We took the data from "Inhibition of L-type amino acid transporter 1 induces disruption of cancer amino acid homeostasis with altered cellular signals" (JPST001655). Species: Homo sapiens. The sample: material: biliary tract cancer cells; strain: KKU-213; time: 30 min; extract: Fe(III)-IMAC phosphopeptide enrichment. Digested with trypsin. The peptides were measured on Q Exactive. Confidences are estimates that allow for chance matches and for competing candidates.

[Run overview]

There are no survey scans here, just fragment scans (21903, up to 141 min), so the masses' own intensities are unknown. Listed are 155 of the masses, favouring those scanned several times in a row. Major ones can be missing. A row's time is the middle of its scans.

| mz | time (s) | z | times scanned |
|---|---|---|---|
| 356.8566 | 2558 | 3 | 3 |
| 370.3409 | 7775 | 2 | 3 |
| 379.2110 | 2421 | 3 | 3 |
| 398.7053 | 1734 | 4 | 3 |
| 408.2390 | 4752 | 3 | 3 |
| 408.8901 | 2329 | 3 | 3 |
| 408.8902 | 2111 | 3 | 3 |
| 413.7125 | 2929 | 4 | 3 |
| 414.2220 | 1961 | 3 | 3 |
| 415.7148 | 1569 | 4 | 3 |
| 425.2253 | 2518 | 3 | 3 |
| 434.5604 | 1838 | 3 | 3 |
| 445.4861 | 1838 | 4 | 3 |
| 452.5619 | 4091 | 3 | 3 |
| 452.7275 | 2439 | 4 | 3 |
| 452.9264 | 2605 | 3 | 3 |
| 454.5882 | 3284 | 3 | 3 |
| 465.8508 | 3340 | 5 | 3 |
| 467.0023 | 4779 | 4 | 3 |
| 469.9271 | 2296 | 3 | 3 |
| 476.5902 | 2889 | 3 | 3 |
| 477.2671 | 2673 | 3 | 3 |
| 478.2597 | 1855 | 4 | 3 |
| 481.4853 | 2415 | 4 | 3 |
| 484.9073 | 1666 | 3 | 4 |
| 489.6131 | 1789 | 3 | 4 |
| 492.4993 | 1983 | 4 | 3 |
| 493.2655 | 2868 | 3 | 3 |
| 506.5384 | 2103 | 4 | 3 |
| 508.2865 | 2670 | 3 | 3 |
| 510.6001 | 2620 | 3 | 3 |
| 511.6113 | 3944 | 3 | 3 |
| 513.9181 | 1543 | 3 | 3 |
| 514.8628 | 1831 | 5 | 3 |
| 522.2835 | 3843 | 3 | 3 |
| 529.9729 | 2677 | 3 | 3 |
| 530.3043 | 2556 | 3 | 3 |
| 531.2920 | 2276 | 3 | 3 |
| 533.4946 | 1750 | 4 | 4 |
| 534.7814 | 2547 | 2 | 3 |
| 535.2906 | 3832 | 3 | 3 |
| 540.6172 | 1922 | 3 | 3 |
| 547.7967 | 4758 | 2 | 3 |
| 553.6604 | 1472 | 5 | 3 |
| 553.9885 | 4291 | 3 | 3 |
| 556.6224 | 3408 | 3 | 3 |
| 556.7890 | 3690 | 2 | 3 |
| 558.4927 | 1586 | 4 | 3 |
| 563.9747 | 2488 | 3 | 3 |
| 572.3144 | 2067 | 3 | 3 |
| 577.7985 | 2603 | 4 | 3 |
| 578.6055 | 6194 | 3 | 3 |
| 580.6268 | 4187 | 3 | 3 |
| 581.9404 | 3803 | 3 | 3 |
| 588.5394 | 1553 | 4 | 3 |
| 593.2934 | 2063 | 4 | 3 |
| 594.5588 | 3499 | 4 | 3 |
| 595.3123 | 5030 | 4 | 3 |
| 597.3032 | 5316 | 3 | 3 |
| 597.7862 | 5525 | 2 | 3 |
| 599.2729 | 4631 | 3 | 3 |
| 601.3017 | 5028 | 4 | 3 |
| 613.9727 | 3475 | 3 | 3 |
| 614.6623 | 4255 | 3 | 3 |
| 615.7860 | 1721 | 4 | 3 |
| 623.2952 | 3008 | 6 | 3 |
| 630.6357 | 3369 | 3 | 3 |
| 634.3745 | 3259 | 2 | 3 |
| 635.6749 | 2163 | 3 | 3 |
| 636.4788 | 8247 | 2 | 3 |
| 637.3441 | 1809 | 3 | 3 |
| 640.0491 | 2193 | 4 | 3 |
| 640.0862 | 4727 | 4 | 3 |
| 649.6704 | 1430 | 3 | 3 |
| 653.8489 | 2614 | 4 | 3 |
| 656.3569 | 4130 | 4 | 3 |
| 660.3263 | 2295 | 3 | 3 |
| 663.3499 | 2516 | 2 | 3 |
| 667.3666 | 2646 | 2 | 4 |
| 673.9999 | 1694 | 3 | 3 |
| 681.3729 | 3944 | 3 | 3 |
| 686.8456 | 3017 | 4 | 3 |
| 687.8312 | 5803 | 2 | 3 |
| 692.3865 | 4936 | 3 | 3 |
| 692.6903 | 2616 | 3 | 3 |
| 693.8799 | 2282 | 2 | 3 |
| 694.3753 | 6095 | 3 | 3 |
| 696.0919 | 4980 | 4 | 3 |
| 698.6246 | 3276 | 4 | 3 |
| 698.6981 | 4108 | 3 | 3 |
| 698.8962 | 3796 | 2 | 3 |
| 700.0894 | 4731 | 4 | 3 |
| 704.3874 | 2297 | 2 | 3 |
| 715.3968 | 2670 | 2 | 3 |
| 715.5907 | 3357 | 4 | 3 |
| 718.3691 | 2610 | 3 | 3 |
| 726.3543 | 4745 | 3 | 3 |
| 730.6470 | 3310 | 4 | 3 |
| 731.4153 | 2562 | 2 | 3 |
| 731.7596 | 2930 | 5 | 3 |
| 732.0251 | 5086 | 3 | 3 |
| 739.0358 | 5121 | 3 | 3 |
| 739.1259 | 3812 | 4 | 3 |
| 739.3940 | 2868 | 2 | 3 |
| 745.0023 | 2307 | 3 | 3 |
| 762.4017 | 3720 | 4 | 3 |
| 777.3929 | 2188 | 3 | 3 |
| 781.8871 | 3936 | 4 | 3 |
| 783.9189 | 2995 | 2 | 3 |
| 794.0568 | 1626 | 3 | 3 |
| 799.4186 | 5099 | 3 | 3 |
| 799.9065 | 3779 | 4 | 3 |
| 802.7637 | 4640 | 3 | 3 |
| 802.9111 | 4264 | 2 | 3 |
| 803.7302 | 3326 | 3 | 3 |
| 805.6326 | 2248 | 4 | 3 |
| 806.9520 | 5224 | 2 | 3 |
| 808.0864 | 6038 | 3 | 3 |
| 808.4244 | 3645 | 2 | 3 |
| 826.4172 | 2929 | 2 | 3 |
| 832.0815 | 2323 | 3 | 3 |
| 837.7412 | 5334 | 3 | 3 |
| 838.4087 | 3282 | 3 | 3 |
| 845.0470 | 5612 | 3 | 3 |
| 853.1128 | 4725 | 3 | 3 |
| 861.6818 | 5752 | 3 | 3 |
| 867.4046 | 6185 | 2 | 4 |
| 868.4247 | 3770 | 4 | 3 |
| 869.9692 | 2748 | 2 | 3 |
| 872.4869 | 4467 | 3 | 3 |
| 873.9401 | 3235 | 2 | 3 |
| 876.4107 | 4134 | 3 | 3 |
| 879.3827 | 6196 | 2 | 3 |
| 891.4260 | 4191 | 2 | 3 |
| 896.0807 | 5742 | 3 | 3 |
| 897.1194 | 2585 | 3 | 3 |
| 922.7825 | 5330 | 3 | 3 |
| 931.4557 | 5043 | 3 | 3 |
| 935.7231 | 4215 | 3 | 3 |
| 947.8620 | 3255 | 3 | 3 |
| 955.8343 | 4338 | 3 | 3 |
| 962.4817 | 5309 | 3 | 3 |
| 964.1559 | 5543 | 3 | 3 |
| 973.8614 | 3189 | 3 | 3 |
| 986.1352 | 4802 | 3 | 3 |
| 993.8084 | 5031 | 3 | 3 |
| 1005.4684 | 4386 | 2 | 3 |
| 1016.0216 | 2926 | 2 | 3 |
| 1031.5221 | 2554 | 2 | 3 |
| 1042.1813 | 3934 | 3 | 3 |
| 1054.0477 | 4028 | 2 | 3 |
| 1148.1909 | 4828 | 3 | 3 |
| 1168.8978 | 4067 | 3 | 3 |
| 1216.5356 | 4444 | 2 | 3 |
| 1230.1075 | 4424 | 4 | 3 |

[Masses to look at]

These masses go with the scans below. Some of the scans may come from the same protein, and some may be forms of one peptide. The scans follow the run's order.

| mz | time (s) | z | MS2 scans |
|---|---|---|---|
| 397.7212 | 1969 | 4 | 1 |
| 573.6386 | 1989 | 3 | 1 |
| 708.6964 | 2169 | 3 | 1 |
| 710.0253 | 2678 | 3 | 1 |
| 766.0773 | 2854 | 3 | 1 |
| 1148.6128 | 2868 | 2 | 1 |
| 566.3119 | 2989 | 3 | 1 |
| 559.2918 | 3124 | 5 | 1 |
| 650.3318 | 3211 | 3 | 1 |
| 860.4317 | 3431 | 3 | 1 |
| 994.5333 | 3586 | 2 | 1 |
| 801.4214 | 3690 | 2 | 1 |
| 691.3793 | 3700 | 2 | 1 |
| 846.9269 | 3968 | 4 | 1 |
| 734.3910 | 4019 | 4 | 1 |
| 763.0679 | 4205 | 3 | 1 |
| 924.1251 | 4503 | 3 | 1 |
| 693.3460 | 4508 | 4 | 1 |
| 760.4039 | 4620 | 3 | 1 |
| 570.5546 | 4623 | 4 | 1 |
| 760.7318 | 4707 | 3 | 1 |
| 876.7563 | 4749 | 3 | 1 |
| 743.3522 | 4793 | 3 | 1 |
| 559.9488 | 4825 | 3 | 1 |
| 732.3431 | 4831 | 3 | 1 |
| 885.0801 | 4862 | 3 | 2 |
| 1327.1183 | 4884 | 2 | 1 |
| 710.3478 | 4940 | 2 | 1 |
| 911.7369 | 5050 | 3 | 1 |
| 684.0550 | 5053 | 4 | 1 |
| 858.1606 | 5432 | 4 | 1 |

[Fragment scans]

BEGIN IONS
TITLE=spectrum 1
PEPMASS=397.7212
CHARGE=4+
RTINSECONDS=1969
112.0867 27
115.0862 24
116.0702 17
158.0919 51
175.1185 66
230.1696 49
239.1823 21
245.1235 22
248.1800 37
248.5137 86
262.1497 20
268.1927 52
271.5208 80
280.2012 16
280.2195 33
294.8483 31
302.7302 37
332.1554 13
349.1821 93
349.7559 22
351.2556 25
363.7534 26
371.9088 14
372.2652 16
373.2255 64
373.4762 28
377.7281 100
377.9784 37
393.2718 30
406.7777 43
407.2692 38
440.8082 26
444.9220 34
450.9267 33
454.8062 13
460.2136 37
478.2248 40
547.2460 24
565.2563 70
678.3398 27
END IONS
Fragment matches:
349.1821  y3
248.5137  b2(3+)
565.2563  y5
175.1185  y1
373.2255  precursor-H3PO4(4+)
158.0919  y1-NH3
230.1696  whole tag
406.7777  b3-H3PO4(2+)
478.2248  y4
460.2136  y4-H2O
373.4762  precursor-H3PO4(4+) M+1
112.0867  imm R-NH3
678.3398  y6
363.7534  b2-NH3(2+)
547.2460  y5-H2O
245.1235  y2-NH3
262.1497  y2
372.2652  b2(2+)
332.1554  y3-NH3
Leading candidate: [+229.1629]-K[+229.1629]RS[+79.9663]ISESSR, probability 99%
Source protein: Pinin (PNN, Q9H307)

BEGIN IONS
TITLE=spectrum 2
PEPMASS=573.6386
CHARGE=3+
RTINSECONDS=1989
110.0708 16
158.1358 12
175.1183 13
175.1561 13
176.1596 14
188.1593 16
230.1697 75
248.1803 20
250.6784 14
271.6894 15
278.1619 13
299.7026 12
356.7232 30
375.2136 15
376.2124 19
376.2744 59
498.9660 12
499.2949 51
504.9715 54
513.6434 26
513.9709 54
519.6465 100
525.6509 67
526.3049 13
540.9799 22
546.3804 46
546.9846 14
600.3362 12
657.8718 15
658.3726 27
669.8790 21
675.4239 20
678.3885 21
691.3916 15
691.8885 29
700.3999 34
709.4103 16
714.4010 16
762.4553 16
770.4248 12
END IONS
Fragment matches:
230.1697  whole tag
376.2744  y1
546.3804  y3
356.7232  b4-H3PO4(2+)
540.9799  precursor-H3PO4(3+)
675.4239  y4
762.4553  y5
271.6894  b2(2+)
Leading candidate: [+229.1629]-RRTS[+79.9663]M[+15.9949]SEGIK[+229.1629], probability 70%; or [+229.1629]-RRT[+79.9663]SM[+15.9949]SEGIK[+229.1629], probability 25%
These differ only in where the modification sits.
Source protein: Serine/threonine-protein kinase 35 (STK35, Q8TDR2)

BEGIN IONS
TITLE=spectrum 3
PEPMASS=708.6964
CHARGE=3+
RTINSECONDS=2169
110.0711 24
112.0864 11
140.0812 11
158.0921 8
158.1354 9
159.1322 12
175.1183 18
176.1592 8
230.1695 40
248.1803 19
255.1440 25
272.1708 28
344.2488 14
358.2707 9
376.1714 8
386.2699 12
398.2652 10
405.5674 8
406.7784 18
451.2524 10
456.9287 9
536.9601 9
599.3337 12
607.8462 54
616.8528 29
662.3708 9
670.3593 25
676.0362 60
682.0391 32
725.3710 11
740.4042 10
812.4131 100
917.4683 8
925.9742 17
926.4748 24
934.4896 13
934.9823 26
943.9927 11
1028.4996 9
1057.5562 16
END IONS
Fragment matches:
812.4131  y6
676.0362  precursor-H3PO4(3+)
607.8462  b7-H3PO4(2+)
230.1695  whole tag
272.1708  y2
255.1440  y2-NH3
110.0711  imm H
175.1183  y1
406.7784  b3-H3PO4(2+)
386.2699  b1
112.0864  imm R-NH3
725.3710  b8(2+)
740.4042  b9-H3PO4(2+)
158.0921  y1-NH3
Leading candidate: [+229.1629]-RK[+229.1629]S[+79.9663]GETDHQQFPR, probability 98%
Source protein: Ankyrin repeat domain-containing protein 26 (ANKRD26, Q9UPS8)

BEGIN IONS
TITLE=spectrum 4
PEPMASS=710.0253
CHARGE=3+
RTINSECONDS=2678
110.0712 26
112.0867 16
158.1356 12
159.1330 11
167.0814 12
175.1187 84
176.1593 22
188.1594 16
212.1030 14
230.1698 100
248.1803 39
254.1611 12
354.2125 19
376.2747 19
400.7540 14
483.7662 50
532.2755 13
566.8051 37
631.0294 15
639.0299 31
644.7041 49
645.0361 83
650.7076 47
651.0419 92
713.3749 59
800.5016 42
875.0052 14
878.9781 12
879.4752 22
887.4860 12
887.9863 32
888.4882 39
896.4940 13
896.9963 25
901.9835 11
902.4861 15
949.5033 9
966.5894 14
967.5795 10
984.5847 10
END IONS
Fragment matches:
230.1698  whole tag
175.1187  y1
713.3749  y6
483.7662  y8(2+)
800.5016  b4-H3PO4
566.8051  y10-H3PO4(2+)
354.2125  y3-NH3
112.0867  imm R-NH3
400.7540  b4-H3PO4(2+)
949.5033  y8-NH3
Leading candidate: [+229.1629]-GSK[+229.1629]S[+79.9663]PS[+79.9663]PRPNMPVR, probability 85%
Source protein: 3'-5' RNA helicase YTHDC2 (YTHDC2, Q9H6S0)

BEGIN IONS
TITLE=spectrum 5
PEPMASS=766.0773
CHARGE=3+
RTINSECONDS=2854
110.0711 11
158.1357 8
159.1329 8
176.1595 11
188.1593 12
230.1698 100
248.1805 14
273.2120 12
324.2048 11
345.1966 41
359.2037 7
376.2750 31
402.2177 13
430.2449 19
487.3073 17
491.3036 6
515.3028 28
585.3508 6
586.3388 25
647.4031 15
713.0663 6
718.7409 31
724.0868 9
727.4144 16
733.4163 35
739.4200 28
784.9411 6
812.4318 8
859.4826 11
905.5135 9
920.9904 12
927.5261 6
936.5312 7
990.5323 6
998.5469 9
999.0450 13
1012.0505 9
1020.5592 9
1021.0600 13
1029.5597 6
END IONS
Fragment matches:
230.1698  whole tag
345.1966  b1
733.4163  precursor-H3PO4(3+)
376.2750  y1
515.3028  b3
586.3388  b4
430.2449  y5(2+)
487.3073  a3
647.4031  y3
402.2177  b2
859.4826  y5
324.2048  y3(2+)
812.4318  b6
585.3508  b7(2+)
491.3036  y2
1029.5597  y7-H3PO4
927.5261  y13-H3PO4(2+)
Leading candidate: [+229.1629]-DGLAPEK[+229.1629]TS[+79.9663]PDRDK[+229.1629], probability 90%; or [+229.1629]-DGLAPEK[+229.1629]T[+79.9663]SPDRDK[+229.1629], probability 10%
These differ only in where the modification sits.
Source protein: Arginine/serine-rich coiled-coil protein 2 (RSRC2, Q7L4I2)

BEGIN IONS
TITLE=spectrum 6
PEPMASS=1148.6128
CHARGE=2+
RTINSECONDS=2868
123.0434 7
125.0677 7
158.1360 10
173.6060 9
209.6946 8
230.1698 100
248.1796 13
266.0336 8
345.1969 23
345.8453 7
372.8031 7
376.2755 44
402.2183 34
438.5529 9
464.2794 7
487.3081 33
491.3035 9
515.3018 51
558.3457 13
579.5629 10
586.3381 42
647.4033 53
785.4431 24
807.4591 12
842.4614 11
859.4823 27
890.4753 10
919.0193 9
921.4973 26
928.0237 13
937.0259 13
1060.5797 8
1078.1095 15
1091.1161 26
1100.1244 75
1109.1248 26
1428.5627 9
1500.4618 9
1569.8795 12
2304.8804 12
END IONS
The same neutral mass as scan 5, in a different charge state and at about the same time. Recurring here: scan 5's b1, b2, b3, b4, y1, y2, y3 and y5.
Fragment matches:
230.1698  whole tag
647.4033  y3
515.3018  b3
376.2755  y1
586.3381  b4
402.2183  b2
487.3081  a3
859.4823  y5
345.1969  b1
558.3457  a4
842.4614  y5-NH3
491.3035  y2
Leading candidate: [+229.1629]-DGLAPEK[+229.1629]TS[+79.9663]PDRDK[+229.1629], probability 80%; or [+229.1629]-DGLAPEK[+229.1629]T[+79.9663]SPDRDK[+229.1629], probability 15%
These differ only in where the modification sits.
Source protein: Arginine/serine-rich coiled-coil protein 2 (RSRC2, Q7L4I2)

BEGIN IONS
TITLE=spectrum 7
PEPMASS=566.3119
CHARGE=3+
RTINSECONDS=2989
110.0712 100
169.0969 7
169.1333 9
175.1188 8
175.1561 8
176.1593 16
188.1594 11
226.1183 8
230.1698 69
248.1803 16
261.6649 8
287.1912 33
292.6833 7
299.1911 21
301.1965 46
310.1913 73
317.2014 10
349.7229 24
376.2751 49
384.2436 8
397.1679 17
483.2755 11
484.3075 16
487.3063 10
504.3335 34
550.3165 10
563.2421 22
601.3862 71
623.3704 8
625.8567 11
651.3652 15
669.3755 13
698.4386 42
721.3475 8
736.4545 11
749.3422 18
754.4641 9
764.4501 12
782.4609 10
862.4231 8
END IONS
Fragment matches:
110.0712  imm H
601.3862  y3
230.1698  whole tag
376.2751  y1
301.1965  y3(2+)
698.4386  y4
504.3335  y2
349.7229  y4(2+)
563.2421  b3-H2O
749.3422  b5
397.1679  b1
651.3652  b5-H3PO4
764.4501  b6-H3PO4
483.2755  b3-H3PO4
487.3063  y2-NH3
721.3475  a5
226.1183  internal PQ
862.4231  b6
169.0969  internal PA
292.6833  y3-NH3(2+)
Leading candidate: [+229.1629]-S[+79.9663]PSPALHPPQK[+229.1629], probability 95%; or [+229.1629]-SPS[+79.9663]PALHPPQK[+229.1629], probability 5%
These differ only in where the modification sits.
Source protein: 3'-5' RNA helicase YTHDC2 (YTHDC2, Q9H6S0)

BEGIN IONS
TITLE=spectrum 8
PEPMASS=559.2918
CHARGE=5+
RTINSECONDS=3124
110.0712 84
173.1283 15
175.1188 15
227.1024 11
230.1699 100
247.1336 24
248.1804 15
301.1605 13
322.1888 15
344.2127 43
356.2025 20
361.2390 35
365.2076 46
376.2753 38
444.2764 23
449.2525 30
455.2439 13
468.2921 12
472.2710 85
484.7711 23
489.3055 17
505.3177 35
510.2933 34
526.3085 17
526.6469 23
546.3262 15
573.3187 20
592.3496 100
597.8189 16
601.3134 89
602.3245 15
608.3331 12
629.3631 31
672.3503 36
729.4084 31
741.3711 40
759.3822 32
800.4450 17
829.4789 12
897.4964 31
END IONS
Fragment matches:
592.3496  y3
230.1699  whole tag
601.3134  b3
472.2710  b2
110.0712  imm H
365.2076  y4(2+)
344.2127  b1
741.3711  b5-H2O
376.2753  y1
672.3503  b4
505.3177  y2
759.3822  b5
729.4084  y4
897.4964  y6
449.2525  y6(2+)
484.7711  y7(2+)
444.2764  a2
573.3187  a3
356.2025  y4-H2O(2+)
800.4450  y5
489.3055  internal MK[+229.1629]
597.8189  y9(2+)
546.3262  internal GMK[+229.1629]
455.2439  b2-NH3
227.1024  internal PE
Leading candidate: [+229.1629]-NQEASLGMK[+229.1629]T[+79.9663]PEAPAHSEK[+229.1629], probability 90%; or [+229.1629]-NQEAS[+79.9663]LGMK[+229.1629]TPEAPAHSEK[+229.1629], probability 5%
These differ only in where the modification sits.
Source protein: SPATS2-like protein (SPATS2L, Q9NUQ6)

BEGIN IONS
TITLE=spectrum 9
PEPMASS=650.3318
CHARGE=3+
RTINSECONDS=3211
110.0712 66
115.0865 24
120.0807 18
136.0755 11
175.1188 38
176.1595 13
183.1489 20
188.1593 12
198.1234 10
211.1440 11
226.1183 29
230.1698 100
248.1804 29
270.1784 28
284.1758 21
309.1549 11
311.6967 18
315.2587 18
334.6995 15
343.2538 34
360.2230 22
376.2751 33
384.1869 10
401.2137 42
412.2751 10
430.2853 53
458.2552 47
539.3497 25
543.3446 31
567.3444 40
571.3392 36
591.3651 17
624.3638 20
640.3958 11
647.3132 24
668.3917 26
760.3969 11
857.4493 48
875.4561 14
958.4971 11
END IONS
Fragment matches:
230.1698  whole tag
110.0712  imm H
430.2853  b2
857.4493  y7-H3PO4
401.2137  y3
567.3444  b3
175.1188  y1
343.2538  b1
226.1183  internal PQ
668.3917  b4
539.3497  a3
647.3132  y5-H3PO4
284.1758  b3(2+)
183.1489  internal PL-CO
315.2587  a1
334.6995  b4(2+)
760.3969  y6-H3PO4
958.4971  y8-H3PO4
211.1440  internal PL
640.3958  a4
136.0755  imm Y
384.1869  y3-NH3
198.1234  internal PQ-CO
412.2751  b2-H2O
Leading candidate: [+229.1629]-ISHTPQTPLYT[+79.9663]PER, probability 98%
Source protein: Treslin (TICRR, Q7Z2Z1)

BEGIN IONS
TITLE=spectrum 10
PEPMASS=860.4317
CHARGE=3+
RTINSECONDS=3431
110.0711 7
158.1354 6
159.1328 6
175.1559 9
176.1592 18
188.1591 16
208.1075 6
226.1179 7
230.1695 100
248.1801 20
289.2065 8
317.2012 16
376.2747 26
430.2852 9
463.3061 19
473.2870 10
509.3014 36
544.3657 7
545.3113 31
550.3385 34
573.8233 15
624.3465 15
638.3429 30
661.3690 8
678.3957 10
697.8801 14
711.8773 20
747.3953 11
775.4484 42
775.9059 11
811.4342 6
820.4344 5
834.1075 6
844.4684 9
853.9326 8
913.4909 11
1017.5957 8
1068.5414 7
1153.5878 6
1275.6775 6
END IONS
Fragment matches:
230.1695  whole tag
775.4484  y5
509.3014  b5(2+)
550.3385  y3
545.3113  b3
638.3429  b7(2+)
376.2747  y1
711.8773  b8(2+)
463.3061  y2
317.2012  b1
573.8233  b6(2+)
775.9059  b10(2+)
747.3953  b9(2+)
473.2870  internal DK[+229.1629]
678.3957  y4
430.2852  b2
844.4684  y6-H3PO4
661.3690  y4-NH3
289.2065  a1
853.9326  b12-H3PO4(2+)
1017.5957  b5
226.1179  internal PQ
1275.6775  b7
Leading candidate: [+229.1629]-SIDK[+229.1629]DEEFAGSS[+79.9663]PQSSK[+229.1629], probability 90%; or [+229.1629]-SIDK[+229.1629]DEEFAGS[+79.9663]SPQSSK[+229.1629], probability 5%
These differ only in where the modification sits.
Source protein: Fanconi-associated nuclease 1 (FAN1, Q9Y2M0)

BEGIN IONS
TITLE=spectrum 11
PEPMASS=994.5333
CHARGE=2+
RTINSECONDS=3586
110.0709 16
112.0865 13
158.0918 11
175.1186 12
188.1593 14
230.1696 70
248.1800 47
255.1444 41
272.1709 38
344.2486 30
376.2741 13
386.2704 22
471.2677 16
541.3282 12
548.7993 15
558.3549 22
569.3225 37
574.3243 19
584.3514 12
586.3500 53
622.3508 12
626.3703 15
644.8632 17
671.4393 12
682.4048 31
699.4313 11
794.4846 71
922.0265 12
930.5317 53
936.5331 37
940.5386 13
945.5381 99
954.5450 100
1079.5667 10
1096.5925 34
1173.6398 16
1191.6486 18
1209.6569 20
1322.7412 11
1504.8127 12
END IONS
Fragment matches:
945.5381  precursor-H3PO4(2+)
794.4846  y7
230.1696  whole tag
586.3500  b3
255.1444  y2-NH3
272.1709  y2
569.3225  b3-NH3
1096.5925  b9-H3PO4
682.4048  b4-NH3
558.3549  a3
386.2704  b1
1191.6486  y12-H3PO4
471.2677  y4
548.7993  b9-H3PO4(2+)
112.0865  imm R-NH3
940.5386  b7
1504.8127  y15-H3PO4
175.1186  y1
671.4393  a4
584.3514  y5
158.0918  y1-NH3
699.4313  b4
Leading candidate: [+229.1629]-RAELPGSSS[+79.9663]PLLAQPR, probability 98%
Source protein: Rho GTPase-activating protein 39 (ARHGAP39, Q9C0H5)

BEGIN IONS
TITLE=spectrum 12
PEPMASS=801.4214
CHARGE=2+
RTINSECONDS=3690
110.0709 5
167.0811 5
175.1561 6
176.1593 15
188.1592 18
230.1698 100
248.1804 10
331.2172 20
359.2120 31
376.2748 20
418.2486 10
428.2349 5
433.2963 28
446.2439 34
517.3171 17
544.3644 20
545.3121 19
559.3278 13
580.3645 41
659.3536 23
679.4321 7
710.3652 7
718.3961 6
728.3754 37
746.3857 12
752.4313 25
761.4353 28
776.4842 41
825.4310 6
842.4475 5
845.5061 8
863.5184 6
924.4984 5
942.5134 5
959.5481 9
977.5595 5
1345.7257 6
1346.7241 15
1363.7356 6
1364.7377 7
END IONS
Fragment matches:
230.1698  whole tag
776.4842  y5
580.3645  y3
728.3754  b5-H3PO4
446.2439  b2
359.2120  b1
433.2963  y2
752.4313  precursor-H3PO4(2+)
659.3536  b4
331.2172  a1
376.2748  y1
545.3121  b3
517.3171  a3
418.2486  a2
959.5481  y7-H3PO4
845.5061  y6-H3PO4
679.4321  y4
825.4310  b6-H3PO4
428.2349  b2-H2O
924.4984  b7-H3PO4
Leading candidate: [+229.1629]-ESVNS[+79.9663]PVFGK[+229.1629], probability 99%
Source protein: Ankyrin repeat domain-containing protein 26 (ANKRD26, Q9UPS8)

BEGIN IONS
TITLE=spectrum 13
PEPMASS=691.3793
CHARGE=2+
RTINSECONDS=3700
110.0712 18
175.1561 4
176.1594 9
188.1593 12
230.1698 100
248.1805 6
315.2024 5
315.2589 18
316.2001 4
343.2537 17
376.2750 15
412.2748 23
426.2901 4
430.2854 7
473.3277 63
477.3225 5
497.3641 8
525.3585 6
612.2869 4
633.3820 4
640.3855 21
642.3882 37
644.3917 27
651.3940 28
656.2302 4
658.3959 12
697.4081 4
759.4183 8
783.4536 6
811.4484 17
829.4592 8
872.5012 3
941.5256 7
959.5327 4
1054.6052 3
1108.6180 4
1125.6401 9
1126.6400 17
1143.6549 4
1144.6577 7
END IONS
Fragment matches:
230.1698  whole tag
473.3277  y2
642.3882  precursor-H3PO4(2+)
644.3917  y4
412.2748  b2-H3PO4
640.3855  b4-H3PO4
315.2589  a1
343.2537  b1
811.4484  b6-H3PO4
376.2750  y1
759.4183  y5
941.5256  y7-H3PO4
525.3585  b3-H3PO4
697.4081  b5-H3PO4
872.5012  y6
Leading candidate: [+229.1629]-LS[+79.9663]LDGNPK[+229.1629], probability 99%
Source protein: SPATS2-like protein (SPATS2L, Q9NUQ6)

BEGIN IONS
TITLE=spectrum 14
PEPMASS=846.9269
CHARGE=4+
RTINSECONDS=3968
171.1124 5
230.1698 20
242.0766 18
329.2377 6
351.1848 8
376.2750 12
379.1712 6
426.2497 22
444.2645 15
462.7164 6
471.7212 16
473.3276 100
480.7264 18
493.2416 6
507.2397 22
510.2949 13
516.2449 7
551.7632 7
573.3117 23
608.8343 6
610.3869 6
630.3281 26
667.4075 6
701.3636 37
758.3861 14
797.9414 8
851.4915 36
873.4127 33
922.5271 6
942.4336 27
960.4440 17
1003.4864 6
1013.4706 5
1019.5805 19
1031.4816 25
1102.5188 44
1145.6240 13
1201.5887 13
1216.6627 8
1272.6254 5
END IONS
Fragment matches:
473.3276  y2
1102.5188  b10
701.3636  b5
851.4915  y6
873.4127  b7
942.4336  b8-H2O
630.3281  b4
1031.4816  b9
573.3117  b3
426.2497  y6(2+)
230.1698  whole tag
1019.5805  y8
960.4440  b8
444.2645  b2
758.3861  b6
1145.6240  y10-H3PO4
510.2949  y8(2+)
1201.5887  b11
376.2750  y1
1216.6627  y11-H3PO4
379.1712  internal PSGH
667.4075  y4
610.3869  y3
922.5271  y7
1003.4864  a9
608.8343  y11-H3PO4(2+)
329.2377  b1
171.1124  internal AV
1013.4706  b9-H2O
1272.6254  b12
Leading candidate: [+229.1629]-VDEGAGDSAAVASGGAQTLALAGS[+79.9663]PAPSGHPK[+229.1629], probability 99%
Source protein: Opioid growth factor receptor (OGFR, Q9NZT2)

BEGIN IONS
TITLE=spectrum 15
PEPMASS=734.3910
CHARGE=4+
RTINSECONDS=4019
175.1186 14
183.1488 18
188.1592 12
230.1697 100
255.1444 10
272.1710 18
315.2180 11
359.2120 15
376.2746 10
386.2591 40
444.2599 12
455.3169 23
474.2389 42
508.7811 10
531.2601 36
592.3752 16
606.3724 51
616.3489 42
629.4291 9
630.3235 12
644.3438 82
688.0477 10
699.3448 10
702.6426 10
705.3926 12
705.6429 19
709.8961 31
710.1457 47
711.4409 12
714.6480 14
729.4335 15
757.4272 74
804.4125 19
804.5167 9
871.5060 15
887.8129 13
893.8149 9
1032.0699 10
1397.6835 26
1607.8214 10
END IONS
Fragment matches:
230.1697  whole tag
644.3438  b4
757.4272  b5
606.3724  b7(2+)
710.1457  precursor-H3PO4(4+) M+1
474.2389  b2
616.3489  a4
531.2601  b3
709.8961  precursor-H3PO4(4+)
455.3169  internal PK[+229.1629]
272.1710  y2
729.4335  a5
359.2120  b1
175.1186  y1
444.2599  y5(2+)
711.4409  b9(2+)
630.3235  y9(2+)
315.2180  y3(2+)
508.7811  y6(2+)
255.1444  y2-NH3
629.4291  y3
Leading candidate: [+229.1629]-EDGLLPK[+229.1629]PLSS[+79.9663]GGEEEEK[+229.1629]PR, probability 50%; or [+229.1629]-EDGLLPK[+229.1629]PLS[+79.9663]SGGEEEEK[+229.1629]PR, probability 50%
These differ only in where the modification sits.
Source protein: Cell cycle and apoptosis regulator protein 2 (CCAR2, Q8N163)

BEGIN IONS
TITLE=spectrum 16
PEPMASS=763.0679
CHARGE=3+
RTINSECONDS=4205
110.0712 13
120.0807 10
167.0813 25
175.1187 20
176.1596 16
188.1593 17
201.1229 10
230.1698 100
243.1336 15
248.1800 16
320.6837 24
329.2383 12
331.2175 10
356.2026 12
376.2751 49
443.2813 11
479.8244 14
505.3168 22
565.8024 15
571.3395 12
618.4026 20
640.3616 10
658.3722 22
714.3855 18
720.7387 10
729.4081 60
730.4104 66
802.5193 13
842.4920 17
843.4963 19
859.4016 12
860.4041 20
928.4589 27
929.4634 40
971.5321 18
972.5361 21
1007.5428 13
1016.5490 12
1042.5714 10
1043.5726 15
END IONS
Fragment matches:
230.1698  whole tag
730.4104  precursor-H3PO4(3+)
376.2751  y1
928.4589  y14(2+)
505.3168  y2
618.4026  y3
565.8024  b9-H3PO4(2+)
802.5193  y5
331.2175  b1
Leading candidate: [+229.1629]-TTS[+79.9663]SSLRADQEALLEK[+229.1629], probability 30%; or [+229.1629]-TT[+79.9663]SSSLRADQEALLEK[+229.1629], probability 30%; or [+229.1629]-TTSS[+79.9663]SLRADQEALLEK[+229.1629], probability 20%; or [+229.1629]-TTSSS[+79.9663]LRADQEALLEK[+229.1629], probability 10%
These differ only in where the modification sits.
Source protein: Equilibrative nucleoside transporter 3 (SLC29A3, Q9BZD2)

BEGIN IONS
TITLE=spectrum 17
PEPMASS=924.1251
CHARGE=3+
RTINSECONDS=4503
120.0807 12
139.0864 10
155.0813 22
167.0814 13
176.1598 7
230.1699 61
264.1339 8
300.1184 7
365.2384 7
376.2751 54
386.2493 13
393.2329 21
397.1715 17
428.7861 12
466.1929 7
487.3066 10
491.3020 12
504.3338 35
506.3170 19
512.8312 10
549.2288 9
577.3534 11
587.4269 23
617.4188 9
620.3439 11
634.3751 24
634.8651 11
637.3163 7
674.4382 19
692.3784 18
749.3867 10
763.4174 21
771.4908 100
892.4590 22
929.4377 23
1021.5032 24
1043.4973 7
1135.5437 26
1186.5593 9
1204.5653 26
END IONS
Fragment matches:
771.4908  y5
230.1699  whole tag
376.2751  y1
504.3338  y2
1204.5653  b8-H3PO4
1135.5437  b7
1021.5032  b6
634.3751  b3
892.4590  b5
155.0813  internal PG
393.2329  b1
763.4174  b4
674.4382  y4
506.3170  b2
397.1715  internal PPSD
386.2493  y5(2+)
487.3066  y2-NH3
617.4188  y3
300.1184  internal PSD
365.2384  a1
Leading candidate: [+229.1629]-YLQEEENS[+79.9663]PPSDSTIPGIQK[+229.1629], probability 70%; or [+229.1629]-YLQEEENSPPSDS[+79.9663]TIPGIQK[+229.1629], probability 10%; or [+229.1629]-YLQEEENSPPS[+79.9663]DSTIPGIQK[+229.1629], probability 10%; or [+229.1629]-YLQEEENSPPSDST[+79.9663]IPGIQK[+229.1629], probability 5%
These differ only in where the modification sits.
Source protein: Threonylcarbamoyladenosine tRNA methylthiotransferase (CDKAL1, Q5VV42)

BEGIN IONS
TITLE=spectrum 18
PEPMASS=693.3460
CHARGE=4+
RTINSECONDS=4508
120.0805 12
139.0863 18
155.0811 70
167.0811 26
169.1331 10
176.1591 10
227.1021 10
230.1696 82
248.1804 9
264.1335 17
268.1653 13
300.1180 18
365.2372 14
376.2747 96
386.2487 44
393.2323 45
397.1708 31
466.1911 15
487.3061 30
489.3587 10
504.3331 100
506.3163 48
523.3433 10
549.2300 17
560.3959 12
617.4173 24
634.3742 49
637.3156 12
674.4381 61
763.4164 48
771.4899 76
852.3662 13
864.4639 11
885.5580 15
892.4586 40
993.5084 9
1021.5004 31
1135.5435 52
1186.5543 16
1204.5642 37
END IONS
Fragment matches:
504.3331  y2
376.2747  y1
230.1696  whole tag
771.4899  y5
155.0811  internal PG
674.4381  y4
1135.5435  b7
634.3742  b3
506.3163  b2
763.4164  b4
393.2323  b1
386.2487  y5(2+)
892.4586  b5
1204.5642  b8-H3PO4
1021.5004  b6
397.1708  internal PPSD
487.3061  y2-NH3
617.4173  y3
300.1180  internal PSD
365.2372  a1
268.1653  internal IPG
864.4639  a5
993.5084  a6
Leading candidate: [+229.1629]-YLQEEENS[+79.9663]PPSDSTIPGIQK[+229.1629], probability 50%; or [+229.1629]-YLQEEENSPPSDS[+79.9663]TIPGIQK[+229.1629], probability 20%; or [+229.1629]-YLQEEENSPPS[+79.9663]DSTIPGIQK[+229.1629], probability 20%; or [+229.1629]-YLQEEENSPPSDST[+79.9663]IPGIQK[+229.1629], probability 10%
These differ only in where the modification sits.
Source protein: Threonylcarbamoyladenosine tRNA methylthiotransferase (CDKAL1, Q5VV42)

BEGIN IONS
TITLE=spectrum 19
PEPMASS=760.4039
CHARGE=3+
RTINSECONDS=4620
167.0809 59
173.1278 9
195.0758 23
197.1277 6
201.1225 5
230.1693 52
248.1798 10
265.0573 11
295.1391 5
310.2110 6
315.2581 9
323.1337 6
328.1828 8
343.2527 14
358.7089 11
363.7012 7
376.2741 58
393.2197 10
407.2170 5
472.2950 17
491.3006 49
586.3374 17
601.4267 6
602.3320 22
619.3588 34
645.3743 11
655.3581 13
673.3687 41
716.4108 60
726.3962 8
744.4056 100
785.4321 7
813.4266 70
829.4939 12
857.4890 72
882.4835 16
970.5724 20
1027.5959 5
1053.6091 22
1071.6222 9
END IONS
Fragment matches:
744.4056  b5
857.4890  b6
716.4108  y4
376.2741  y1
230.1693  whole tag
491.3006  y2
673.3687  b4
619.3588  y3
1053.6091  b8-H2O
602.3320  y3-NH3
970.5724  b7
586.3374  b3
472.2950  b2
882.4835  y6-H3PO4
343.2527  b1
655.3581  b4-H2O
829.4939  a6
645.3743  a4
358.7089  y4(2+)
265.0573  internal PS[+79.9663]
393.2197  y5-H3PO4(2+)
1071.6222  b8
315.2581  a1
173.1278  internal TV-CO
726.3962  b5-H2O
785.4321  y5-H3PO4
201.1225  internal TV
Leading candidate: [+229.1629]-LENSALLTVEPS[+79.9663]PQDK[+229.1629], probability 99%
Source protein: Tumor necrosis factor receptor superfamily member 21 (TNFRSF21, O75509)

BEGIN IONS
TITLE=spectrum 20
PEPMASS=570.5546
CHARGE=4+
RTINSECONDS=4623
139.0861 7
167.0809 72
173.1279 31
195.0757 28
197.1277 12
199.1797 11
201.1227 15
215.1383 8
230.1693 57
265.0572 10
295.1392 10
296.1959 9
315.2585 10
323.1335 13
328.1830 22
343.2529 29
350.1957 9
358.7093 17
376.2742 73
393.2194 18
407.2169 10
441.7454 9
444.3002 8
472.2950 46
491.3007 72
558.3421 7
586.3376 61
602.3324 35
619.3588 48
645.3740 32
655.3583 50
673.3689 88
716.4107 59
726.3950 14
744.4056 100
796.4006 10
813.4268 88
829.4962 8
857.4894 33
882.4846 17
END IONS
The same neutral mass as scan 19, at another charge and at about the same time. Recurring here: that scan's b4, b5, b6, y1, y2, y3, y4 and y4(2+).
Fragment matches:
744.4056  b5
673.3689  b4
376.2742  y1
491.3007  y2
586.3376  b3
716.4107  y4
230.1693  whole tag
655.3583  b4-H2O
619.3588  y3
472.2950  b2
602.3324  y3-NH3
857.4894  b6
645.3740  a4
173.1279  internal TV-CO
343.2529  b1
393.2194  y5-H3PO4(2+)
358.7093  y4(2+)
882.4846  y6-H3PO4
201.1227  internal TV
726.3950  b5-H2O
197.1277  internal LT-H2O
315.2585  a1
265.0572  internal PS[+79.9663]
350.1957  y4-NH3(2+)
441.7454  y6-H3PO4(2+)
829.4962  a6
444.3002  a2
215.1383  internal LT
558.3421  a3
Leading candidate: [+229.1629]-LENSALLTVEPS[+79.9663]PQDK[+229.1629], probability 99%
Source protein: Tumor necrosis factor receptor superfamily member 21 (TNFRSF21, O75509)

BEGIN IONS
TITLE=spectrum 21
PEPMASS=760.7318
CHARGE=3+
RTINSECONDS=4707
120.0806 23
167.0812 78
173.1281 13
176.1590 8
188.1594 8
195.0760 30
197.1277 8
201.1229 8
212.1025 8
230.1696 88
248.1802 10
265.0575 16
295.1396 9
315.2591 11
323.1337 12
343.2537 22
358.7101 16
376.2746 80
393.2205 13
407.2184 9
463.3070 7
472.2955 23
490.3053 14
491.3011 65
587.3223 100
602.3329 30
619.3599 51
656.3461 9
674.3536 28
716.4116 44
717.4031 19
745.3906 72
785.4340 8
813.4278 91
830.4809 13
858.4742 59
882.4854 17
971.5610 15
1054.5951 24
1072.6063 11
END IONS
Against scan 19, this peptide measures about 0.98 Da heavier. Shared peaks include that scan's b1, b2, y1, y2, y3, y4 and y4(2+). Moved by the same mass: scan 19's b3 to 587.3223, b4 to 674.3536, b5 to 745.3906, b6 to 858.4742, b7 to 971.5610.
Fragment matches:
587.3223  b3
230.1696  whole tag
376.2746  y1
745.3906  b5
491.3011  y2
858.4742  b6
619.3599  y3
716.4116  y4
602.3329  y3-NH3
674.3536  b4
1054.5951  b8-H3PO4
472.2955  b2
343.2537  b1
882.4854  y6-H2O
358.7101  y4(2+)
971.5610  b7
393.2205  y5-H2O(2+)
830.4809  a6
315.2591  a1
656.3461  b4-H2O
785.4340  y5-H2O
Leading candidate: [+229.1629]-LEN[+0.9840]SALLT[+79.9663]VEPSPQDK[+229.1629], probability 80%
Source protein: Tumor necrosis factor receptor superfamily member 21 (TNFRSF21, O75509), if the peptide is right

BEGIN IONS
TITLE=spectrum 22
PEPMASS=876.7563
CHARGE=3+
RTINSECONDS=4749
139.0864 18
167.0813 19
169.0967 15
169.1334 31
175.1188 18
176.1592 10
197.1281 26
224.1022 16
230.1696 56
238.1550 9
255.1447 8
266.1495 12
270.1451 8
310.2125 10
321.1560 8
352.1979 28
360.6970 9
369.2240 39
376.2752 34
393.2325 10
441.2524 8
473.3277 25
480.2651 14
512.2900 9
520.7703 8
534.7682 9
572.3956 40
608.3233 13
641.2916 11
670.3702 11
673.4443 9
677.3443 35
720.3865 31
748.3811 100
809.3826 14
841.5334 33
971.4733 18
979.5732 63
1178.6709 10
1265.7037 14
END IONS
Fragment matches: nothing assigned
Leading candidate: no confident match

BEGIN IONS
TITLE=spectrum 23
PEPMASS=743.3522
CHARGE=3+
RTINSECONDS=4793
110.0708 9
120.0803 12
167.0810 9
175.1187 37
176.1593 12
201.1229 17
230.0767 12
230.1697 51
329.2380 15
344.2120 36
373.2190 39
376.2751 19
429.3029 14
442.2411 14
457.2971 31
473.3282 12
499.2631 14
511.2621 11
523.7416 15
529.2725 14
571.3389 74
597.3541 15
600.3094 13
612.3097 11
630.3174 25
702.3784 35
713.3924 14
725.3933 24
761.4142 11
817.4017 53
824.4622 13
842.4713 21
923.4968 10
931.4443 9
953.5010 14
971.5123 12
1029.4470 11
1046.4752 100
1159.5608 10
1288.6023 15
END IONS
Fragment matches:
1046.4752  b7
571.3389  b3
817.4017  b5
230.1697  whole tag
373.2190  y3
175.1187  y1
344.2120  b1
702.3784  b4
457.2971  b2
630.3174  y6-H3PO4
842.4713  y8-H3PO4
1288.6023  b9
429.3029  a2
529.2725  y5-H3PO4
442.2411  y4-H3PO4
600.3094  y11-H3PO4(2+)
230.0767  internal DN
971.5123  y9-H3PO4
1029.4470  b7-NH3
1159.5608  b8
931.4443  b6
Leading candidate: [+229.1629]-NINMDNDLEVLTSS[+79.9663]PTR, probability 95%
Source protein: Ubiquitin carboxyl-terminal hydrolase 16 (USP16, Q9Y5T5)

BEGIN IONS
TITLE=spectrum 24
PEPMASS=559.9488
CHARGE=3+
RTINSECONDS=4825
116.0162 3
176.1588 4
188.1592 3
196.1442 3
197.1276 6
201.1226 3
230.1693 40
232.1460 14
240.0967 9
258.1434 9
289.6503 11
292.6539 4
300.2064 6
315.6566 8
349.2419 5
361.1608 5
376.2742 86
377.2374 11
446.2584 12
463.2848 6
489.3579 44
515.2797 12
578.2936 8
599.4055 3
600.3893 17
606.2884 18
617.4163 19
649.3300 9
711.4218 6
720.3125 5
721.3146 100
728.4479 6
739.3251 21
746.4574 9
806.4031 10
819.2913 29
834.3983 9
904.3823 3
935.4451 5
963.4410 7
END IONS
Fragment matches:
721.3146  b4-H3PO4
376.2742  y1
489.3579  y2
230.1693  whole tag
819.2913  b4
617.4163  y3
606.2884  b3-H3PO4
600.3893  y3-NH3
446.2584  b2-H3PO4
377.2374  b1
746.4574  y4
834.3983  b5-H3PO4
963.4410  b6-H3PO4
728.4479  y4-H2O
349.2419  a1
599.4055  y3-H2O
Leading candidate: [+229.1629]-FS[+79.9663]C[+57.0215]DIEQLK[+229.1629], probability 99%
Source protein: SPATS2-like protein (SPATS2L, Q9NUQ6)

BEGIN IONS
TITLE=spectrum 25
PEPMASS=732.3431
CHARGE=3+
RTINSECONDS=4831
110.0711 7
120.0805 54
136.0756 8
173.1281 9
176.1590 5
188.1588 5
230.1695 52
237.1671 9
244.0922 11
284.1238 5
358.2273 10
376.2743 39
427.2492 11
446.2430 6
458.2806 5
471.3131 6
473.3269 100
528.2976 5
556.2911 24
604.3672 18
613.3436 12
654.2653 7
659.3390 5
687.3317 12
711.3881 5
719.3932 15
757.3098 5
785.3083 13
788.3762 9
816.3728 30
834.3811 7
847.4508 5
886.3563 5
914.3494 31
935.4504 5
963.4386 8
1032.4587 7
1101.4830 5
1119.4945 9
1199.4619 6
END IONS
Fragment matches:
473.3269  y2
120.0805  imm F
230.1695  whole tag
376.2743  y1
914.3494  b5
816.3728  b5-H3PO4
556.2911  b3-H3PO4
604.3672  y3
719.3932  y4
785.3083  b4
687.3317  b4-H3PO4
427.2492  b2-H3PO4
244.0922  internal QD
358.2273  b1
237.1671  y2(2+)
963.4386  b6-H3PO4
654.2653  b3
847.4508  y5
886.3563  a5
757.3098  a4
Leading candidate: [+229.1629]-QS[+79.9663]EMEFSSLQDMPK[+229.1629], probability 99%
Source protein: Cell cycle and apoptosis regulator protein 2 (CCAR2, Q8N163)

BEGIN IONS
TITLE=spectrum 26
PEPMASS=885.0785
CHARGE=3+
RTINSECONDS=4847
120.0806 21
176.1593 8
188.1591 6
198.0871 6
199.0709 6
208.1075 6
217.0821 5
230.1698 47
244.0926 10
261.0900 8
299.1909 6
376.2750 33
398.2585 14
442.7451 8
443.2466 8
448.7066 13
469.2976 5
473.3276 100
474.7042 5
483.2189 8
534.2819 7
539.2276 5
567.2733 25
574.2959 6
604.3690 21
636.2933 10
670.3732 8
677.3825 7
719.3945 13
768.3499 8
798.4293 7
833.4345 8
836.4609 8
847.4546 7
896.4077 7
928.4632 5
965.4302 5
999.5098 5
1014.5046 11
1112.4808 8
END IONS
Compared with scan 25, the neutral mass is about 458.21 Da heavier. Recurring here: that scan's y1, y2, y3, y4 and y5. Shifted by that mass: scan 25's b3 to 1112.4808 (b8 here).
Fragment matches:
473.3276  y2
230.1698  whole tag
376.2750  y1
567.2733  b3
120.0806  imm F
604.3690  y3
398.2585  b2-H3PO4
719.3945  y4
1014.5046  b8-H3PO4
636.2933  b4-H2O
244.0926  internal QD
261.0900  internal EM
670.3732  b5-H3PO4
1112.4808  b8
768.3499  b5
896.4077  b6
798.4293  b6-H3PO4
847.4546  y5
199.0709  internal SE-H2O
965.4302  b7-H2O
217.0821  internal SE
469.2976  b3-H3PO4
Leading candidate: [+229.1629]-S[+79.9663]VASNQSEMEFSSLQDMPK[+229.1629], probability 99%
Source protein: Cell cycle and apoptosis regulator protein 2 (CCAR2, Q8N163)

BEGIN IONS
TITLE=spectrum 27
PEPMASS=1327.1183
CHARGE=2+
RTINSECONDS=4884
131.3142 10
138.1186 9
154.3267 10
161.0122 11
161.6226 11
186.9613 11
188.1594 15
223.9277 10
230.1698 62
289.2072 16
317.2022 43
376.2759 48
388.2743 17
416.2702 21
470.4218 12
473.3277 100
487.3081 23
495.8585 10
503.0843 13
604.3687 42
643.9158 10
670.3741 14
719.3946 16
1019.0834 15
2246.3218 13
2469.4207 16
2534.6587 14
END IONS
Fragment matches:
473.3277  y2
230.1698  whole tag
376.2759  y1
317.2022  b1
604.3687  y3
487.3081  b3
416.2702  b2
388.2743  a2
289.2072  a1
719.3946  y4
670.3741  b5-H3PO4
Leading candidate: [+229.1629]-SVAS[+79.9663]NQSEMEFSSLQDMPK[+229.1629], probability 35%; or [+229.1629]-SVASNQS[+79.9663]EMEFSSLQDMPK[+229.1629], probability 30%; or [+229.1629]-SVASNQSEMEFSS[+79.9663]LQDMPK[+229.1629], probability 15%; or [+229.1629]-SVASNQSEMEFS[+79.9663]SLQDMPK[+229.1629], probability 10%
These differ only in where the modification sits.
Source protein: Cell cycle and apoptosis regulator protein 2 (CCAR2, Q8N163)

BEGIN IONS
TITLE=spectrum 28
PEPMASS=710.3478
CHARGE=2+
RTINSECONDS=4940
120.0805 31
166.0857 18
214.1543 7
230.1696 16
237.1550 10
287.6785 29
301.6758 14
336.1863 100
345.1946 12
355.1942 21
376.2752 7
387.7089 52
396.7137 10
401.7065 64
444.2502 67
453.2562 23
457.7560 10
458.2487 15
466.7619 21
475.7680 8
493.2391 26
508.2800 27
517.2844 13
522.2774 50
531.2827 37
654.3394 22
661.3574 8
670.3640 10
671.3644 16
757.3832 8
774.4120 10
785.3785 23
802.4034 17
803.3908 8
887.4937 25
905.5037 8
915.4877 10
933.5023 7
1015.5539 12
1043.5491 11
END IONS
Fragment matches:
336.1863  b4-H3PO4(2+)
401.7065  b5-H3PO4(2+)
522.2774  b7-H3PO4(2+)
120.0805  imm F
166.0857  y1
802.4034  b5-H3PO4
230.1696  whole tag
671.3644  b4-H3PO4
458.2487  b6-H3PO4(2+)
1043.5491  b7-H3PO4
915.4877  b6-H3PO4
661.3574  precursor-H3PO4(2+)
Leading candidate: [+229.1629]-SRES[+79.9663]MIQLF, probability 98%
Source protein: Adenylosuccinate synthetase isozyme 2 (ADSS2, P30520) (or a close relative)

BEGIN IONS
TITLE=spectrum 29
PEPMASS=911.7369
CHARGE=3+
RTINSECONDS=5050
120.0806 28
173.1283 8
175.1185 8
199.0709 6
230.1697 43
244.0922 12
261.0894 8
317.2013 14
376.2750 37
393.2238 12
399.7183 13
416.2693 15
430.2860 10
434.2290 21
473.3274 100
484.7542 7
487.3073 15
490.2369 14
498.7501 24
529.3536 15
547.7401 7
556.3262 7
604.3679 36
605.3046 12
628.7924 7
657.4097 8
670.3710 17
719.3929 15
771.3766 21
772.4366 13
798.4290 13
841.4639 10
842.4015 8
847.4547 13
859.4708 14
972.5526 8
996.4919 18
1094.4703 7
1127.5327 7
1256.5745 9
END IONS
Compared with scan 26, the neutral mass is about 79.98 Da heavier. Recurring here: that scan's y1, y2, y3, y4 and y5.
Fragment matches:
473.3274  y2
230.1697  whole tag
376.2750  y1
604.3679  y3
120.0806  imm F
771.3766  y11(2+)
670.3710  b5-H3PO4
719.3929  y4
416.2693  b2
487.3073  b3
317.2013  b1
798.4290  b6-H3PO4
847.4547  y5
244.0922  internal QD
261.0894  internal EM
556.3262  b4-H3PO4
1094.4703  b8-H3PO4
Leading candidate: [+229.1629]-SVAS[+79.9663]NQS[+79.9663]EMEFSSLQDMPK[+229.1629], probability 85%; or [+229.1629]-SVAS[+79.9663]NQSEMEFSS[+79.9663]LQDMPK[+229.1629], probability 10%
These differ only in where the modification sits.
Source protein: Cell cycle and apoptosis regulator protein 2 (CCAR2, Q8N163)

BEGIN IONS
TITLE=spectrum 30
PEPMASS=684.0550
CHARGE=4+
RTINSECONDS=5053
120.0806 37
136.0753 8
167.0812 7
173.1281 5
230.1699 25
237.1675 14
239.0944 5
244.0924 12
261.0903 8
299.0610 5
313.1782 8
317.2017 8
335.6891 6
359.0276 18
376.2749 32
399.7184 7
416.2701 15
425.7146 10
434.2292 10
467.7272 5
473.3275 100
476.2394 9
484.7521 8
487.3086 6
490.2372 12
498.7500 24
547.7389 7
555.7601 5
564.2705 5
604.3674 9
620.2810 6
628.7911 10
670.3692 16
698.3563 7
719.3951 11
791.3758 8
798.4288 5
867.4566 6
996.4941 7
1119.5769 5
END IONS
The same neutral mass as scan 29, in a different charge state and at about the same time. Shared peaks include scan 29's b1, b2, b3, y1, y2, y3 and y4.
Fragment matches:
473.3275  y2
120.0806  imm F
376.2749  y1
230.1699  whole tag
670.3692  b5-H3PO4
416.2701  b2
237.1675  y2(2+)
244.0924  internal QD
719.3951  y4
604.3674  y3
317.2017  b1
261.0903  internal EM
487.3086  b3
798.4288  b6-H3PO4
Leading candidate: [+229.1629]-SVAS[+79.9663]NQS[+79.9663]EMEFSSLQDMPK[+229.1629], probability 85%; or [+229.1629]-SVAS[+79.9663]NQSEMEFSS[+79.9663]LQDMPK[+229.1629], probability 5%; or [+229.1629]-SVAS[+79.9663]NQSEMEFS[+79.9663]SLQDMPK[+229.1629], probability 5%
These differ only in where the modification sits.
Source protein: Cell cycle and apoptosis regulator protein 2 (CCAR2, Q8N163)

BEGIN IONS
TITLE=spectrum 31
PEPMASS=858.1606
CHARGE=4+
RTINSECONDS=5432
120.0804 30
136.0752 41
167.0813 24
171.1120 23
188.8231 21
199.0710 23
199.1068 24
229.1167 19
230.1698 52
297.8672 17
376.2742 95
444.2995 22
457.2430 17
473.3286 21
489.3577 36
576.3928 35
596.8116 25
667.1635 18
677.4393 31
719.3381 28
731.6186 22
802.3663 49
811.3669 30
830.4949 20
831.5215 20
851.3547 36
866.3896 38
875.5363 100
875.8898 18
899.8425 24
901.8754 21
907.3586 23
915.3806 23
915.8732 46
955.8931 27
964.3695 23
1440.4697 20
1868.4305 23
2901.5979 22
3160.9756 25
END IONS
Fragment matches:
875.5363  y6
376.2742  y1
230.1698  whole tag
489.3577  y2
576.3928  y3
677.4393  y4
120.0804  imm F
899.8425  b12(2+)
915.3806  b13-H3PO4(2+)
964.3695  b13(2+)
444.2995  b2
Leading candidate: [+229.1629]-TLFEDRDS[+79.9663]DS[+79.9663]QDEVVVESLPTTSIK[+229.1629] via the M+1 peak, probability 85%
Source protein: Ankyrin repeat domain-containing protein 26 (ANKRD26, Q9UPS8)

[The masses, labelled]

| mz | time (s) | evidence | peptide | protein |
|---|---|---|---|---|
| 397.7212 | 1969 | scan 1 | [+229.1629]-K[+229.1629]RS[+79.9663]ISESSR | PNN |
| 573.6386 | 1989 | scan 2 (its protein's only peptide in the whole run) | [+229.1629]-RRTS[+79.9663]M[+15.9949]SEGIK[+229.1629] (site uncertain) | STK35 (rests on one peptide) |
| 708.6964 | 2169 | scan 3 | [+229.1629]-RK[+229.1629]S[+79.9663]GETDHQQFPR | ANKRD26 |
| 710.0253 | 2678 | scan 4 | [+229.1629]-GSK[+229.1629]S[+79.9663]PS[+79.9663]PRPNMPVR | YTHDC2 |
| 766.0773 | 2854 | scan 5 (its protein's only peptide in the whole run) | [+229.1629]-DGLAPEK[+229.1629]TS[+79.9663]PDRDK[+229.1629] (site uncertain) | RSRC2 (rests on one peptide) |
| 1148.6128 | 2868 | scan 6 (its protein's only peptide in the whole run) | [+229.1629]-DGLAPEK[+229.1629]TS[+79.9663]PDRDK[+229.1629] (site uncertain) | RSRC2 (rests on one peptide) |
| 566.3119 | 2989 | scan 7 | [+229.1629]-S[+79.9663]PSPALHPPQK[+229.1629] (site uncertain) | YTHDC2 |
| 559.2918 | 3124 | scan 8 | [+229.1629]-NQEASLGMK[+229.1629]T[+79.9663]PEAPAHSEK[+229.1629] (site uncertain) | SPATS2L |
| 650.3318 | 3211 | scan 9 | [+229.1629]-ISHTPQTPLYT[+79.9663]PER | TICRR |
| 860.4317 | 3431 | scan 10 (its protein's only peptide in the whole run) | [+229.1629]-SIDK[+229.1629]DEEFAGSS[+79.9663]PQSSK[+229.1629] (site uncertain) | FAN1 (rests on one peptide) |
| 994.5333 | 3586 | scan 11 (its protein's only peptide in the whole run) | [+229.1629]-RAELPGSSS[+79.9663]PLLAQPR | ARHGAP39 (rests on one peptide) |
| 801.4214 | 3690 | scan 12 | [+229.1629]-ESVNS[+79.9663]PVFGK[+229.1629] | ANKRD26 |
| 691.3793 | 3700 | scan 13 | [+229.1629]-LS[+79.9663]LDGNPK[+229.1629] | SPATS2L |
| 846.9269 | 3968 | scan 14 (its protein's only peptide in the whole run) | [+229.1629]-VDEGAGDSAAVASGGAQTLALAGS[+79.9663]PAPSGHPK[+229.1629] | OGFR (rests on one peptide) |
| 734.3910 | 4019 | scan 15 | [+229.1629]-EDGLLPK[+229.1629]PLSS[+79.9663]GGEEEEK[+229.1629]PR (site uncertain) | CCAR2 |
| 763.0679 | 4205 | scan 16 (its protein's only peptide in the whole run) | [+229.1629]-TTS[+79.9663]SSLRADQEALLEK[+229.1629] (site uncertain) | SLC29A3 (rests on one peptide) |
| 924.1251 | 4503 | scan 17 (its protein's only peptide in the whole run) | [+229.1629]-YLQEEENS[+79.9663]PPSDSTIPGIQK[+229.1629] (site uncertain) | CDKAL1 (rests on one peptide) |
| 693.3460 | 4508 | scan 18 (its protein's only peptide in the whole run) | [+229.1629]-YLQEEENS[+79.9663]PPSDSTIPGIQK[+229.1629] (site uncertain) | CDKAL1 (rests on one peptide) |
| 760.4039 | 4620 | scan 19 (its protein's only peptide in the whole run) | [+229.1629]-LENSALLTVEPS[+79.9663]PQDK[+229.1629] | TNFRSF21 (rests on one peptide) |
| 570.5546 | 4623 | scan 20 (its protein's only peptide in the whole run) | [+229.1629]-LENSALLTVEPS[+79.9663]PQDK[+229.1629] | TNFRSF21 (rests on one peptide) |
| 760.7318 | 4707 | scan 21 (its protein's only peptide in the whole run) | [+229.1629]-LEN[+0.9840]SALLT[+79.9663]VEPSPQDK[+229.1629] (uncertain) | TNFRSF21, if the peptide is right (rests on one peptide) |
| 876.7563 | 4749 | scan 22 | unassigned | - |
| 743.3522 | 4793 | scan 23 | [+229.1629]-NINMDNDLEVLTSS[+79.9663]PTR | USP16 |
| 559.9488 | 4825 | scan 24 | [+229.1629]-FS[+79.9663]C[+57.0215]DIEQLK[+229.1629] | SPATS2L |
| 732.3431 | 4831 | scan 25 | [+229.1629]-QS[+79.9663]EMEFSSLQDMPK[+229.1629] | CCAR2 |
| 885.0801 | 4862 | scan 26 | [+229.1629]-S[+79.9663]VASNQSEMEFSSLQDMPK[+229.1629] | CCAR2 |
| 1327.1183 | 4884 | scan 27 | [+229.1629]-SVAS[+79.9663]NQSEMEFSSLQDMPK[+229.1629] (site uncertain) | CCAR2 |
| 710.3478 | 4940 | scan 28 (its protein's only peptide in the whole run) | [+229.1629]-SRES[+79.9663]MIQLF | ADSS2 (or a close relative) (rests on one peptide) |
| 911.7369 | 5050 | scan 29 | [+229.1629]-SVAS[+79.9663]NQS[+79.9663]EMEFSSLQDMPK[+229.1629] (site uncertain) | CCAR2 |
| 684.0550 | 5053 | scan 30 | [+229.1629]-SVAS[+79.9663]NQS[+79.9663]EMEFSSLQDMPK[+229.1629] (site uncertain) | CCAR2 |
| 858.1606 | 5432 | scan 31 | [+229.1629]-TLFEDRDS[+79.9663]DS[+79.9663]QDEVVVESLPTTSIK[+229.1629] via the M+1 peak | ANKRD26 |

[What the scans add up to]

- Scans 3, 12 and 31: 3 peptides of Ankyrin repeat domain-containing protein 26 (ANKRD26, Q9UPS8). These scans cover residues 305-329, 585-597 and 627-636 of its 1710 residues.
- Scans 4 and 7: 2 peptides of 3'-5' RNA helicase YTHDC2 (YTHDC2, Q9H6S0). These scans cover residues 1221-1231 and 1276-1289 of its 1430 residues.
- Scans 8, 13 and 24: 3 peptides of SPATS2-like protein (SPATS2L, Q9NUQ6). These scans cover residues 158-165, 337-345 and 489-507 of its 558 residues.
- Scans 15, 25, 26, 27, 29 and 30: 3 peptides of Cell cycle and apoptosis regulator protein 2 (CCAR2, Q8N163). These scans cover residues 617-636 and 675-693 of its 923 residues.